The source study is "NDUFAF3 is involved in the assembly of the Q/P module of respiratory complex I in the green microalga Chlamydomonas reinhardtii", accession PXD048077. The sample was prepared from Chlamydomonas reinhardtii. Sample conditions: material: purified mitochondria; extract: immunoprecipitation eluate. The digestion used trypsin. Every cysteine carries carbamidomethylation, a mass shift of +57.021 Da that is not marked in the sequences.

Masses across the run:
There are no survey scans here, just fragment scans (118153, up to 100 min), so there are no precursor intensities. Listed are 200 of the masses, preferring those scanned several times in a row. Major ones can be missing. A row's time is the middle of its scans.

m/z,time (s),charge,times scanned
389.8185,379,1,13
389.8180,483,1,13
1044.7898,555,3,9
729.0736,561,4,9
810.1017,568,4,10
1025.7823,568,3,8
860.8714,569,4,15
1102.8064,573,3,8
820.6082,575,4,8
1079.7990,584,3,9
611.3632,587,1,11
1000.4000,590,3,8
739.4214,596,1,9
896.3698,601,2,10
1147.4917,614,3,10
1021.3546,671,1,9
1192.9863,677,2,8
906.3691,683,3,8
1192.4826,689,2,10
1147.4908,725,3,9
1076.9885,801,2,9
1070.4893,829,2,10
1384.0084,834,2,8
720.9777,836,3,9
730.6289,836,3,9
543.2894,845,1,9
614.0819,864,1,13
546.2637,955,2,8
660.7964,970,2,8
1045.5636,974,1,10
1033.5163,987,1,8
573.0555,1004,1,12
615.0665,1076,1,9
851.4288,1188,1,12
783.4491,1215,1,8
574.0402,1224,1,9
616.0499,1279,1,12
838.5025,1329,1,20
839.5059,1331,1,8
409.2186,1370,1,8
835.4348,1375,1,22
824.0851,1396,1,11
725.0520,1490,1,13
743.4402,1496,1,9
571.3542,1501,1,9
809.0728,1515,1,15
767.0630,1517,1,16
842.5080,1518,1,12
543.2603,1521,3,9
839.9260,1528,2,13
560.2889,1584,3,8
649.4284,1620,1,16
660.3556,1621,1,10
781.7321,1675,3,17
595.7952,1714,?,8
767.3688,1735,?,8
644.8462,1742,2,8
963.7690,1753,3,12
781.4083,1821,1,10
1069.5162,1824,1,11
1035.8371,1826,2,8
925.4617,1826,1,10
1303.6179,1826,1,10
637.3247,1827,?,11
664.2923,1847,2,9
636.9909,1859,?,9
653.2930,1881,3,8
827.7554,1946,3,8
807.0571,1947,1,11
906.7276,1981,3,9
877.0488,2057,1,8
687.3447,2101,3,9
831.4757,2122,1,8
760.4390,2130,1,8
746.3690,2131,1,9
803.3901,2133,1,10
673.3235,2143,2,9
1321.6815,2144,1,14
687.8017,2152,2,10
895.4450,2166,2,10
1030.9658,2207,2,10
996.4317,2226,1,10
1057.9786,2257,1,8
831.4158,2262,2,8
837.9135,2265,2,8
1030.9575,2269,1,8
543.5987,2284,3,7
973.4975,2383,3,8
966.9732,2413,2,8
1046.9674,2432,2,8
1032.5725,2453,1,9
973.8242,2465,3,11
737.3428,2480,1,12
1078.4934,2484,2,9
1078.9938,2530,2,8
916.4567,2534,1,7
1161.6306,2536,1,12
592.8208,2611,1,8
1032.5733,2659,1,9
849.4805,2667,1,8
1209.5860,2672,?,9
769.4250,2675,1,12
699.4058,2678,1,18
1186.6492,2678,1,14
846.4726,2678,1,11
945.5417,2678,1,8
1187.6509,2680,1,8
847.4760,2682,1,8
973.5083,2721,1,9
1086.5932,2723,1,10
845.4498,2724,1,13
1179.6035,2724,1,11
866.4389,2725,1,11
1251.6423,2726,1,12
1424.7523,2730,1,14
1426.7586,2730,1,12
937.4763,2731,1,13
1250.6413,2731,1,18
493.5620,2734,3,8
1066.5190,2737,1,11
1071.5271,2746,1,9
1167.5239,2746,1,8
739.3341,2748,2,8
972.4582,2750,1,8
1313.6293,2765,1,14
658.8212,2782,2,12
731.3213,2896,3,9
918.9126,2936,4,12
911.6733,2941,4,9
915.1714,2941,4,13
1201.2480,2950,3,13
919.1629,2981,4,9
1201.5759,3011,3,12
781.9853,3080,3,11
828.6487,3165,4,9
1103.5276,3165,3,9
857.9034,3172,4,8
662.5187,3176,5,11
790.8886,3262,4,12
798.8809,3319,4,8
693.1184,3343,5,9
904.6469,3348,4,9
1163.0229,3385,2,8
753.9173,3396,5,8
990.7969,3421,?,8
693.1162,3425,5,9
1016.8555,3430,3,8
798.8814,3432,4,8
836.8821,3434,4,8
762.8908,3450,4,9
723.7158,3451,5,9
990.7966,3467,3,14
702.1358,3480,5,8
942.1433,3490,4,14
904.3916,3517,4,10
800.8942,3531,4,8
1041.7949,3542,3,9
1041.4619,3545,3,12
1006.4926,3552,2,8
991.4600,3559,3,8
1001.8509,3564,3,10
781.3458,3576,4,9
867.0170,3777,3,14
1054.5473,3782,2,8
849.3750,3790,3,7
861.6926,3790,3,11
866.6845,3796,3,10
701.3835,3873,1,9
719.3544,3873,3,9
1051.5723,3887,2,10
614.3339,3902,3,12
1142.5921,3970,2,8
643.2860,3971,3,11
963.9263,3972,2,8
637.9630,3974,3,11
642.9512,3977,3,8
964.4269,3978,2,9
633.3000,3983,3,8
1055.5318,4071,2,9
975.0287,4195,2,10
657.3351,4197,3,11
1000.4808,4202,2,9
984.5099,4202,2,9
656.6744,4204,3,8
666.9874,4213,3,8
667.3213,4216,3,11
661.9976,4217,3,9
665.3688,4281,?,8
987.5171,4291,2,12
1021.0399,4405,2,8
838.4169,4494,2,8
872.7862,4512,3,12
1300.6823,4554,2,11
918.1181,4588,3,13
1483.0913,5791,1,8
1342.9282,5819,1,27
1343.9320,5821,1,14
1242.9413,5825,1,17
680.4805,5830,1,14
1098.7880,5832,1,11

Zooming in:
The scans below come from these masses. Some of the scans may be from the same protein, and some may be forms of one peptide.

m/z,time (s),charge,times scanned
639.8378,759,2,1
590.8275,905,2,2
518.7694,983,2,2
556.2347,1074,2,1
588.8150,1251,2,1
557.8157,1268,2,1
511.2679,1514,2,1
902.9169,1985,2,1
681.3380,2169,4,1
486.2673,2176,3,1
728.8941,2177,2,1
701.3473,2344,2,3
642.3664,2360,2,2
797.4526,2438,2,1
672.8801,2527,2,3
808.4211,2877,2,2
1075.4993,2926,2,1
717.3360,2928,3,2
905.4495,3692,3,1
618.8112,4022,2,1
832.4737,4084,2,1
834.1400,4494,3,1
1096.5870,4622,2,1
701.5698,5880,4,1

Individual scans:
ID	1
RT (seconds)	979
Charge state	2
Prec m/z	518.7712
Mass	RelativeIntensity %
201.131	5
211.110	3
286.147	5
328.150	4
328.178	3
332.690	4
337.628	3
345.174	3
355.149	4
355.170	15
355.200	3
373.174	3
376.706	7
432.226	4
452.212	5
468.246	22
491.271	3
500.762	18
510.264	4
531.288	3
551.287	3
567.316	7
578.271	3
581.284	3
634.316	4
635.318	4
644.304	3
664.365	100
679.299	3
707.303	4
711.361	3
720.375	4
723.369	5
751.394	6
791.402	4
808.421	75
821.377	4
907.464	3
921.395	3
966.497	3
Annotated peaks:
b2-H2O+	211.110
y6++	332.690
PVTG internal	355.200
b4+	373.174
b5-H2O+	452.212
y4+	468.246
p-NH3++	510.264
b6-H2O+	551.287
y5+	567.316
y6+	664.365
y7+	751.394
y8-NH3+	791.402
y8+	808.421
Best hit: EVGSPVTGYK
Estimated confidence: very high
Close rivals: none

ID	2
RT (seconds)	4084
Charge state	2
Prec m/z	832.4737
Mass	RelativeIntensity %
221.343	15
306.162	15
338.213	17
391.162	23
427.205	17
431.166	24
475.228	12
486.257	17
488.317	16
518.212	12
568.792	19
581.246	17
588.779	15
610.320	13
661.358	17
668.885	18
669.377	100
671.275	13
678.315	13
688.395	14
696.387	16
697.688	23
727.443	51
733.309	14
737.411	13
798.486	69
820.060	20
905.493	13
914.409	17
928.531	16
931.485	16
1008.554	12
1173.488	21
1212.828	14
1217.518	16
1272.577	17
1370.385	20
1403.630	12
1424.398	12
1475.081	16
Annotated peaks:
y13++	668.885
y7+	727.443
b7+	737.411
y8+	798.486
Best hit: DLVPQLAEAPVLVSGR
Estimated confidence: high
Close rivals: none

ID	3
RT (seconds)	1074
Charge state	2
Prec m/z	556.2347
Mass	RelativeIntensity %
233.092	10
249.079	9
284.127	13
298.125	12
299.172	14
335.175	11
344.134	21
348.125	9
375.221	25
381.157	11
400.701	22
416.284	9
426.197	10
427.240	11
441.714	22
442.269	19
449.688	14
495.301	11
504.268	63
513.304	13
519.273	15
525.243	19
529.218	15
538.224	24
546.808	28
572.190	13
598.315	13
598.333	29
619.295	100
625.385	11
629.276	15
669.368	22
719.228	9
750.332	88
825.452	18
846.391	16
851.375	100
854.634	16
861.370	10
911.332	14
Annotated peaks:
a2+	233.092
b3-H2O+	344.134
TMD internal	348.125
y3+	375.221
y7++	426.197
y4+	504.268
y5+	619.295
b6-H2O+	719.228
y6+	750.332
y7+	851.375
Best hit: EMTMDEVEK
Estimated confidence: very high
Close rivals: none

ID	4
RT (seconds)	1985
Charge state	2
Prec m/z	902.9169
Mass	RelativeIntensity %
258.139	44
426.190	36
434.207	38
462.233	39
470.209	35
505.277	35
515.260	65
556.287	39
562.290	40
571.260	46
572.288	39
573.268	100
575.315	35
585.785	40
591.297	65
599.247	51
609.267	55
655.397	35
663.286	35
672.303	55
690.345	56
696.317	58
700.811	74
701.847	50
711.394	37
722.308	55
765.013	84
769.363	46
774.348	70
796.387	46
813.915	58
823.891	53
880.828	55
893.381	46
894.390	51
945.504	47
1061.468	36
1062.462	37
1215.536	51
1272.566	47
Annotated peaks:
y4+	462.233
b5-H2O+	515.260
b6-H2O+	572.288
b6-NH3+	573.268
y5+	575.315
y6+	690.345
y13++	700.811
y14++	774.348
y15++	823.891
p-NH3++	894.390
y9+	1061.468
y9+ isotope	1062.462
y11+	1215.536
y12+	1272.566
Best hit: TGVFQGPGPNCDIDTAR
Estimated confidence: very high
Close rivals: none

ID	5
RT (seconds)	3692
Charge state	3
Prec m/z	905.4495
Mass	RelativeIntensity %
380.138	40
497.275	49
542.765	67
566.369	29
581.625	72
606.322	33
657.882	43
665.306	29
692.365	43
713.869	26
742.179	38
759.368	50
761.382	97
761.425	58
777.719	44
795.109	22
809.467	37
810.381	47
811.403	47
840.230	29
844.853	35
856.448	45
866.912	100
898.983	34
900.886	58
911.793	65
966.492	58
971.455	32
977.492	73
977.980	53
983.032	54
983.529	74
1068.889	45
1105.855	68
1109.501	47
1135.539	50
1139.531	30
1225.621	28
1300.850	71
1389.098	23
Annotated peaks:
b3+	380.138
b10++	542.765
y6+	606.322
y14++	759.368
b7+	761.382
y9-NH3+	966.492
y18++	977.492
y9+	983.529
y23++	1225.621
Best hit: TYN(+0.98)GKPVPPELQGADYITYAGVTMK
Estimated confidence: low
Close rivals: none

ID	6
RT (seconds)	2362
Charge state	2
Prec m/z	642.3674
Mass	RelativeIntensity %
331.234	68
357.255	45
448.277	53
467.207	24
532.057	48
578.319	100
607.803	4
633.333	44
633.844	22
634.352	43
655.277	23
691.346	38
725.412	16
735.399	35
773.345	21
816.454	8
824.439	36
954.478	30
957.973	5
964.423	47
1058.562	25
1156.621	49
Annotated peaks:
y3+	331.234
y11++	578.319
p-NH3++	633.844
b7-H2O+	735.399
y8+	816.454
b8+	824.439
y10+	1058.562
Best hit: KPLEDAVAELAK
Estimated confidence: high
Close rivals: none

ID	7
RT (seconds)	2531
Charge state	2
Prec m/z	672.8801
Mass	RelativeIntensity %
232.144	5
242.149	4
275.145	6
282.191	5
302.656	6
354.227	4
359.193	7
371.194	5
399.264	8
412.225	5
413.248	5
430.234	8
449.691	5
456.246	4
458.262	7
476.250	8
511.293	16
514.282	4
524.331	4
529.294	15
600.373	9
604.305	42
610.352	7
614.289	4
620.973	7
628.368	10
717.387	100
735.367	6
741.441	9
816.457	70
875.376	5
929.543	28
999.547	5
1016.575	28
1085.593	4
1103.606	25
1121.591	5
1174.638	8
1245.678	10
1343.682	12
Annotated peaks:
b3+	242.149
y6++	359.193
VLQD internal	456.246
y4+	476.250
b6-H2O+	511.293
b6+	529.294
a7+	600.373
y5+	604.305
b7-H2O+	610.352
b7+	628.368
y6+	717.387
b8+	741.441
y7+	816.457
y8+	929.543
y9-NH3+	999.547
y9+	1016.575
y10-H2O+	1085.593
y10+	1103.606
y11+	1174.638
y12+	1245.678
Best hit: VAASSLVLQDVSR
Estimated confidence: very high
Close rivals: none

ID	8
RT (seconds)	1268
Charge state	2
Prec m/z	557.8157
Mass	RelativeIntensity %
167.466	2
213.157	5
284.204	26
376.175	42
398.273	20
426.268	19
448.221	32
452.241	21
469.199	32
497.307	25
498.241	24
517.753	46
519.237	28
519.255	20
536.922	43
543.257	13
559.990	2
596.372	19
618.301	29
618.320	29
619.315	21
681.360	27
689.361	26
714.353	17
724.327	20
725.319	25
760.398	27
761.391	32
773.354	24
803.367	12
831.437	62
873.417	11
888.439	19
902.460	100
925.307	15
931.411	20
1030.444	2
Annotated peaks:
b2+	213.157
a5+	398.273
b5+	426.268
y4+	448.221
b6+	497.307
y5+	519.255
b7+	596.372
y6+	618.320
y7+	689.361
y8+	760.398
y9+	831.437
y10+	902.460
Best hit: LVAAAAVADGTR
Estimated confidence: very high
Close rivals: none

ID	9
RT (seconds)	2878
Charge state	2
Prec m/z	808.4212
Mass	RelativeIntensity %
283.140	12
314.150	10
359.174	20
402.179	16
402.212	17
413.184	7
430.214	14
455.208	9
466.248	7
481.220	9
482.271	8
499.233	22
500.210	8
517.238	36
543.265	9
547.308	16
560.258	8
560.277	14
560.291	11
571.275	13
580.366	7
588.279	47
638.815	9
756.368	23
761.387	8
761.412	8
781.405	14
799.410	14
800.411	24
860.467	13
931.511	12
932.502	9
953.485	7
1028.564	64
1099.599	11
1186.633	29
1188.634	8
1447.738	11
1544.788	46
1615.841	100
Annotated peaks:
b3+	283.140
PNF internal	359.174
a4+	402.212
b4-NH3+	413.184
b4+	430.214
b5-H2O+	499.233
b5-NH3+	500.210
b5+	517.238
y5+	547.308
b6+	588.279
b8+	756.368
y7+	761.412
p-H2O++	799.410
y8+	860.467
y9+	931.511
y10+	1028.564
y11+	1099.599
y12+	1186.633
y14+	1447.738
y15+	1544.788
p+	1615.841
Best hit: APNFSAPAVVDGEITK
Estimated confidence: very high
Close rivals: none

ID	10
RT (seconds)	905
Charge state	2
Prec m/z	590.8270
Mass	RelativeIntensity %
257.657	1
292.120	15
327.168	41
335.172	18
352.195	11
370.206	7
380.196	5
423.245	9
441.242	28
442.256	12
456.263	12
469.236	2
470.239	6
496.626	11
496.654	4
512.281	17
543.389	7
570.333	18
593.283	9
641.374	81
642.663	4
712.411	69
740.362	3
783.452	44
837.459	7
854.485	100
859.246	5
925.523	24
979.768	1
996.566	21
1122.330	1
Annotated peaks:
b4+	327.168
b5-H2O+	380.196
b6+	469.236
y6+	570.333
y7+	641.374
y8+	712.411
y9+	783.452
y10-NH3+	837.459
y10+	854.485
y11+	925.523
y12+	996.566
Best hit: SPAAAAAAGAAPVR
Estimated confidence: very high
Close rivals: none

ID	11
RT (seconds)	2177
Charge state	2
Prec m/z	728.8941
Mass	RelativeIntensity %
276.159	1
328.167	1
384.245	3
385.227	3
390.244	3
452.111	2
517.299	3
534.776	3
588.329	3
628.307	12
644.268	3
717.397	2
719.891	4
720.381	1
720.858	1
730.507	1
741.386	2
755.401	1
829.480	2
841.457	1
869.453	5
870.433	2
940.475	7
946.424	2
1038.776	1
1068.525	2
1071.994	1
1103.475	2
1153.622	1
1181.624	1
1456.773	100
Annotated peaks:
y2+	276.159
y4+	517.299
b9++	534.776
y5+	588.329
b5+	628.307
p-H2O++	719.891
p-NH3++	720.381
b6+	741.386
y7+	829.480
a7+	841.457
b7+	869.453
b8+	940.475
b9+	1068.525
b10+	1181.624
p+	1456.773
Best hit: NLREDLQAQLEK
Estimated confidence: very high
Close rivals: none

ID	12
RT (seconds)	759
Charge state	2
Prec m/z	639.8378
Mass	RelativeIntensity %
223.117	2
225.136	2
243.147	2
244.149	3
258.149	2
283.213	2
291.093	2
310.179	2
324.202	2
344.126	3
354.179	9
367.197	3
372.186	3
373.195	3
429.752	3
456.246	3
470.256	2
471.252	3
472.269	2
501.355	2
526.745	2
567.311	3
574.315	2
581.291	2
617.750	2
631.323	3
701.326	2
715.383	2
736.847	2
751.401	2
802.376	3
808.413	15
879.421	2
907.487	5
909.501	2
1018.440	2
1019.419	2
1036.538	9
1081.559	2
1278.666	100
Compared with scan 1, this peptide measures about 242.13 Da heavier. Recurring here: scan 1's y5+, y7+ and y8+.
Annotated peaks:
b3-H2O+	225.136
b3+	243.147
y2+	310.179
b4-H2O+	354.179
y3+	367.197
b4+	372.186
b5+	471.252
y5+	567.311
p-NH3++	631.323
y7+	751.401
y8+	808.413
y9+	907.487
y10+	1036.538
p+	1278.666
Best hit: GGKEVGSPVTGYK
Estimated confidence: very high
Close rivals: none

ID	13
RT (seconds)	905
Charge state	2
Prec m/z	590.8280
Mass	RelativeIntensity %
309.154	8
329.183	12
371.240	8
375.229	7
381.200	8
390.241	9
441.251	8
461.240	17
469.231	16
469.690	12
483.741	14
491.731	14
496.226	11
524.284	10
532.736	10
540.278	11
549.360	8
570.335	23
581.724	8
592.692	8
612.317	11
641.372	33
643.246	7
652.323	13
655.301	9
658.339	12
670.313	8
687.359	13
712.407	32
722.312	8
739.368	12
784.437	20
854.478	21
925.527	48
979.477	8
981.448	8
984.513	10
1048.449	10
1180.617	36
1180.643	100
Same precursor as scan 10 and at about the same time. Recurring here: scan 10's y6+, y7+, y8+, y10+ and y11+.
Annotated peaks:
b4-H2O+	309.154
y3+	371.240
b7+	540.278
y6+	570.335
y7+	641.372
y8+	712.407
b10+	739.368
y10+	854.478
y11+	925.527
p+	1180.643
Best hit: SPAAAAAAGAAPVR
Estimated confidence: very high
Close rivals: none

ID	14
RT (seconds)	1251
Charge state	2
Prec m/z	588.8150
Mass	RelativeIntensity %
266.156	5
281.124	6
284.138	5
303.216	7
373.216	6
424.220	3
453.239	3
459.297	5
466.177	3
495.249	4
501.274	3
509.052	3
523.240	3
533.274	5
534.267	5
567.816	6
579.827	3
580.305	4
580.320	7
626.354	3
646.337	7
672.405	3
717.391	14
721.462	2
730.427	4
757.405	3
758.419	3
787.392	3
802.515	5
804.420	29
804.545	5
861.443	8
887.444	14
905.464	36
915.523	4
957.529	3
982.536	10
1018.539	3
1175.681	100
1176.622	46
Annotated peaks:
y2+	303.216
y8++	453.239
y9-NH3++	501.274
y4+	533.274
p-NH3++	580.305
b7-H2O+	626.354
y6+	717.391
y7-NH3+	787.392
y7+	804.420
y8-H2O+	887.444
y8+	905.464
y9+	1018.539
p+	1176.622
Best hit: SALTSALDDKR
Estimated confidence: very high
Close rivals: none

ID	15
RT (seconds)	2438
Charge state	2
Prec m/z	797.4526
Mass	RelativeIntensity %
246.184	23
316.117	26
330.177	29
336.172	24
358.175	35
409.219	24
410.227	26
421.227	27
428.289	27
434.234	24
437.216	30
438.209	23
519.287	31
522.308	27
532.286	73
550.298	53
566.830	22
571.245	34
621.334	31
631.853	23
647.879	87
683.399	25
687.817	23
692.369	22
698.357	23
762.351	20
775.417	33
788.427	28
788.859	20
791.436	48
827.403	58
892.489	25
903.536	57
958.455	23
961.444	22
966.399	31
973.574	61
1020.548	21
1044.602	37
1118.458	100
Annotated peaks:
y2+	246.184
TQQ internal	358.175
a4+	409.219
y4-H2O+	428.289
b4+	437.216
b5-H2O+	532.286
b5+	550.298
b6+	621.334
y12++	647.879
y13++	683.399
b7+	692.369
b8+	791.436
b9+	892.489
y9+	973.574
b10+	1020.548
y10+	1044.602
Best hit: EVAHLAAVTQQLSVK
Estimated confidence: very high
Close rivals: none

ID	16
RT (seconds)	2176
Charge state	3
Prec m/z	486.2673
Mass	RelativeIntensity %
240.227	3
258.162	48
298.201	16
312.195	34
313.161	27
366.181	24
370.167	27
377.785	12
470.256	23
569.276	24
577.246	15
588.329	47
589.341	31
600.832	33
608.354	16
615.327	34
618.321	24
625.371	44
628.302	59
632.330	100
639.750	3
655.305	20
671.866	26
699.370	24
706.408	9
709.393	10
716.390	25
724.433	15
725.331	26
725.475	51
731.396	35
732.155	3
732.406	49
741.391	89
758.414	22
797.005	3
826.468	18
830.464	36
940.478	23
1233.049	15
Same neutral mass as scan 11, in a different charge state and at about the same time. The peaks in common include scan 11's b5+, b6+, b8+ and y5+.
Annotated peaks:
y5+	588.329
y10++	615.327
b5+	628.302
y11++	671.866
y6-NH3+	699.370
y6+	716.390
b6+	741.391
b8+	940.478
Best hit: NLREDLQAQLEK
Estimated confidence: very high
Close rivals: none

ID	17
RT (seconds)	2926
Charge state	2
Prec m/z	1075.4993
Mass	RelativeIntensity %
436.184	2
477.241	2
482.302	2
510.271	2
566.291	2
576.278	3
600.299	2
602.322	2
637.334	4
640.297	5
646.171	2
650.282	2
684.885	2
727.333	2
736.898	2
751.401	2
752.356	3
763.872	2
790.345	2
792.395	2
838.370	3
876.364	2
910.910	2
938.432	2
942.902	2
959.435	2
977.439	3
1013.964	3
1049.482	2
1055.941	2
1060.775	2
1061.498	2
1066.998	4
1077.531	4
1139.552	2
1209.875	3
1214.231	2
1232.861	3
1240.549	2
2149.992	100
Annotated peaks:
y6+	566.291
y7+	637.334
b5+	640.297
b6+	727.333
y8+	752.356
b7-H2O+	838.370
y17++	910.910
y10+	938.432
p-NH3++	1066.998
p+	2149.992
Best hit: SLEYFSEVKEADDAGAFGSK
Estimated confidence: high
Close rivals: none

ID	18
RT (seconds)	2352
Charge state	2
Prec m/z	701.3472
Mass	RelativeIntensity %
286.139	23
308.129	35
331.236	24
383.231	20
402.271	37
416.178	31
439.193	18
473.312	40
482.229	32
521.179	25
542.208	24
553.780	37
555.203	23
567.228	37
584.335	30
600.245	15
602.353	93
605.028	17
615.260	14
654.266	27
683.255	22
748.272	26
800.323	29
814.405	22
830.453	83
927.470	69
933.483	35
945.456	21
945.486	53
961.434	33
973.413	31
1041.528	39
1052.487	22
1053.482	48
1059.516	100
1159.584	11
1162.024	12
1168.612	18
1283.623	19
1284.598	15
Annotated peaks:
y3+	331.236
y4+	402.271
b4-H2O+	439.193
y5+	473.312
b5-NH3+	555.203
y6-H2O+	584.335
y6+	602.353
b6-H2O+	683.255
y8+	830.453
y9-H2O+	927.470
y9+	945.486
y10-H2O+	1041.528
y10+	1059.516
Best hit: ENVNDEVEAALAK
Estimated confidence: very high
Close rivals: none

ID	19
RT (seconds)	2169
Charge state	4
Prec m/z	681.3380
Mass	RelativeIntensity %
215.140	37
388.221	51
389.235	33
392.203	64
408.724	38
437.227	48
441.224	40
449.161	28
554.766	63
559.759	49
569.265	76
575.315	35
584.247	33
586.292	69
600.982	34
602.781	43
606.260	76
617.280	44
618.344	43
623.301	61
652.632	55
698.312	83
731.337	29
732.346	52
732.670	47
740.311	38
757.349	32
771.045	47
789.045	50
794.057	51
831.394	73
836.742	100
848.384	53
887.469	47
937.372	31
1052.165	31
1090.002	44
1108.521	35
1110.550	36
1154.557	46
Annotated peaks:
b2+	215.140
y4+	388.221
y7++	408.724
y19+++	732.346
y20++	1154.557
Best hit: TLQAIQYHAEHGEVCPANWKPGSK with an M+1 precursor
Estimated confidence: moderate
Close rivals: none

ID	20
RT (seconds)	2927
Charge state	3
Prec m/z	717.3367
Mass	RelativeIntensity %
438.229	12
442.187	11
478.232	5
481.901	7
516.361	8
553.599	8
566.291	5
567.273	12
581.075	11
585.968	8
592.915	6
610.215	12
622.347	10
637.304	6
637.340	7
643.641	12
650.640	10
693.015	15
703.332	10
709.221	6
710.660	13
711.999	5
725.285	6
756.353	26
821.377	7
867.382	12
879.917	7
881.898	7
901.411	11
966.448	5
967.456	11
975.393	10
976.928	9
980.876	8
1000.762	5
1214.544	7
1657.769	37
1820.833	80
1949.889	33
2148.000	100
Annotated peaks:
y4+	438.229
y6+	566.291
y7+	637.340
y14-H2O++	703.332
b15++	821.377
y9+	867.382
y18-H2O++	966.448
y16+	1657.769
y17+	1820.833
y18+	1949.889
Best hit: SLEYFSEVKEADDAGAFGSK
Estimated confidence: high
Close rivals: none

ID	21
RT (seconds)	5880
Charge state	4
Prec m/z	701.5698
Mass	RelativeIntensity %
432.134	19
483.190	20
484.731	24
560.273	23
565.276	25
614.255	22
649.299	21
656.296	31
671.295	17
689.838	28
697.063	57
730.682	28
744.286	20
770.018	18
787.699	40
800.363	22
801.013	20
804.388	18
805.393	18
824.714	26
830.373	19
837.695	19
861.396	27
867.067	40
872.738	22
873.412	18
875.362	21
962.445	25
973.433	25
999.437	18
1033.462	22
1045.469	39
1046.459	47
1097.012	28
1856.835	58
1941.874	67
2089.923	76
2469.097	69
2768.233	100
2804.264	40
Annotated peaks: no ion series assigned
Best hit: unidentified

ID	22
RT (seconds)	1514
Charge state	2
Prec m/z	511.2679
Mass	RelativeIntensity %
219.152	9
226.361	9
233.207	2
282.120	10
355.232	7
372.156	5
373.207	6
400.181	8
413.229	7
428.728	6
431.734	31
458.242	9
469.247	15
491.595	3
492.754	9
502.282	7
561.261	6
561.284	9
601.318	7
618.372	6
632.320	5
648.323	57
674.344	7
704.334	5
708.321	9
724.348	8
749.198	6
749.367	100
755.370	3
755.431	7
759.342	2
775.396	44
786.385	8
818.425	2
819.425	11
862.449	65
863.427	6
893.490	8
Annotated peaks:
b4+	373.207
y8++	431.734
y9-H2O++	458.242
y5+	561.284
y6+	648.323
y7+	749.367
y8+	862.449
Best hit: SALTSALDDK with an M+1 precursor
Estimated confidence: moderate
Close rivals: none

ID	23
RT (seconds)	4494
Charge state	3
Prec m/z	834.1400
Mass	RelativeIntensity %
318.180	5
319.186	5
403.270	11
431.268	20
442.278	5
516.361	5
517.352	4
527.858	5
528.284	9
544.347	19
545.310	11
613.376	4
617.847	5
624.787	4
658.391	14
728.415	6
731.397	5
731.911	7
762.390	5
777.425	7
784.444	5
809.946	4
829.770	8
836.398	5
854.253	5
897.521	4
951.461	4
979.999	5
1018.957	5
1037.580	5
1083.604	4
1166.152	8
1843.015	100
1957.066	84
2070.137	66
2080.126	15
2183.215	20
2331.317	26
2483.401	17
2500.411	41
Annotated peaks:
b3+	318.180
a4+	403.270
b4+	431.268
y4+	442.278
b5+	544.347
y11++	617.847
b6+	658.391
y20+++	728.415
y7+	784.444
y8+	897.521
y20-NH3++	1083.604
y17+	1843.015
y18+	1957.066
y19+	2070.137
y20+	2183.215
p+	2500.411
Best hit: GLFIINPQGVVQHVTINDLPIGR
Estimated confidence: high
Close rivals: none

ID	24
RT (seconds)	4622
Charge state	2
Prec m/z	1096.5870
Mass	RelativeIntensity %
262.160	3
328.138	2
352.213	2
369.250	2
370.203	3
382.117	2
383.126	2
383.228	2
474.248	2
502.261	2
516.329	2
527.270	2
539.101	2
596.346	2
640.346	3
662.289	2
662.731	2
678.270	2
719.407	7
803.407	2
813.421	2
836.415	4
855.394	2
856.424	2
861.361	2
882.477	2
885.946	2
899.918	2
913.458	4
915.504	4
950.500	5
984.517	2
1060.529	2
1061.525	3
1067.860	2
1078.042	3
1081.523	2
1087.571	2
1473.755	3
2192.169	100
Annotated peaks:
y7+	719.407
y8+	882.477
b9-H2O+	950.500
y18++	984.517
p-H2O++	1087.571
b13+	1473.755
p+	2192.169
Best hit: (-17.03)-QIGPFLDTLVDKYPGVTFAK
Estimated confidence: low
Close rivals: none

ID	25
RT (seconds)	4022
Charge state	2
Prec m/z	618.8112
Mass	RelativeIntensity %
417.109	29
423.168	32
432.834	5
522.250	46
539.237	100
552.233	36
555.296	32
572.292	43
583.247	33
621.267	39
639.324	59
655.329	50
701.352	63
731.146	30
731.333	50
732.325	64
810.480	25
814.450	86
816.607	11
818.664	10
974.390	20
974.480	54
Annotated peaks:
b3+	423.168
y5+	701.352
y6+	814.450
y7+	974.480
Best hit: YVCLFFYPK
Estimated confidence: high
Close rivals: none

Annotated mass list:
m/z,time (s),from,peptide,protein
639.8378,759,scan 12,GGKEVGSPVTGYK,thioredoxin-dependent peroxiredoxin (A0A2K3CRX7)
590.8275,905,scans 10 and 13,SPAAAAAAGAAPVR,Uncharacterized protein (A0A2K3E5K6)
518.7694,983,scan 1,EVGSPVTGYK,thioredoxin-dependent peroxiredoxin (A0A2K3CRX7)
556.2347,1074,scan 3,EMTMDEVEK,CHLREDRAFT_24358
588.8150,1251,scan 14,SALTSALDDKR,CHLREDRAFT_24358
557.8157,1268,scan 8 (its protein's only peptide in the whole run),LVAAAAVADGTR,Uncharacterized protein (A0A2K3CQZ6) (rests on one peptide)
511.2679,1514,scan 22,SALTSALDDK with an M+1 precursor (uncertain),"CHLREDRAFT_24358, if the peptide is right"
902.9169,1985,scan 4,TGVFQGPGPNCDIDTAR,Uncharacterized protein (A0A2K3E5K6)
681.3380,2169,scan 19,TLQAIQYHAEHGEVCPANWKPGSK with an M+1 precursor (uncertain),"thioredoxin-dependent peroxiredoxin (A0A2K3CRX7), if the peptide is right"
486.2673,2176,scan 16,NLREDLQAQLEK,CHLREDRAFT_24358
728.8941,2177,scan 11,NLREDLQAQLEK,CHLREDRAFT_24358
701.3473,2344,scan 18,ENVNDEVEAALAK,CHLREDRAFT_24358
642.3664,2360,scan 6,KPLEDAVAELAK,thioredoxin-dependent peroxiredoxin (A0A2K3CRX7)
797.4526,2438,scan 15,EVAHLAAVTQQLSVK,CHLREDRAFT_24358
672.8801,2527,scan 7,VAASSLVLQDVSR,Mitochondrial NADH:ubiquinone oxidoreductase 19 kDa subunit (Q6QAY3)
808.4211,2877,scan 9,APNFSAPAVVDGEITK,thioredoxin-dependent peroxiredoxin (A0A2K3CRX7)
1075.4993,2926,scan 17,SLEYFSEVKEADDAGAFGSK,thioredoxin-dependent peroxiredoxin (A0A2K3CRX7)
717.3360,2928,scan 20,SLEYFSEVKEADDAGAFGSK,thioredoxin-dependent peroxiredoxin (A0A2K3CRX7)
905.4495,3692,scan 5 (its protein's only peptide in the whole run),TYN(+0.98)GKPVPPELQGADYITYAGVTMK (uncertain),"Uncharacterized protein (A8J815), if the peptide is right (rests on one peptide)"
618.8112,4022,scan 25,YVCLFFYPK,thioredoxin-dependent peroxiredoxin (A0A2K3CRX7)
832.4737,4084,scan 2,DLVPQLAEAPVLVSGR,Uncharacterized protein (A0A2K3E5K6)
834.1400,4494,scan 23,GLFIINPQGVVQHVTINDLPIGR,thioredoxin-dependent peroxiredoxin (A0A2K3CRX7)
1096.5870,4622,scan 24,(-17.03)-QIGPFLDTLVDKYPGVTFAK (uncertain),"thioredoxin-dependent peroxiredoxin (A0A2K3CRX7), if the peptide is right"
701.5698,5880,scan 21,unknown,-

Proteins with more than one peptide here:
- Scans 1, 6, 9, 12, 17, 20, 23 and 25: 7 peptides of thioredoxin-dependent peroxiredoxin (CHLRE_17g743897v5, A0A2K3CRX7). These scans cover residues 83-98, 108-116, 199-221, 261-280, 362-374 and 376-387 of its 387 residues. Scans 19 and 24 may belong here too.
- Scans 2, 4, 10 and 13: 3 peptides of Uncharacterized protein (CHLRE_01g013250v5, A0A2K3E5K6). These scans cover residues 38-53, 170-183 and 297-313 of its 339 residues.
- Scans 3, 11, 14, 15, 16 and 18: 5 peptides of Tektin (CHLREDRAFT_24358, A8J8F6). These scans cover residues 146-154, 296-307, 320-330 and 350-377 of its 482 residues. Scan 22 may belong here too.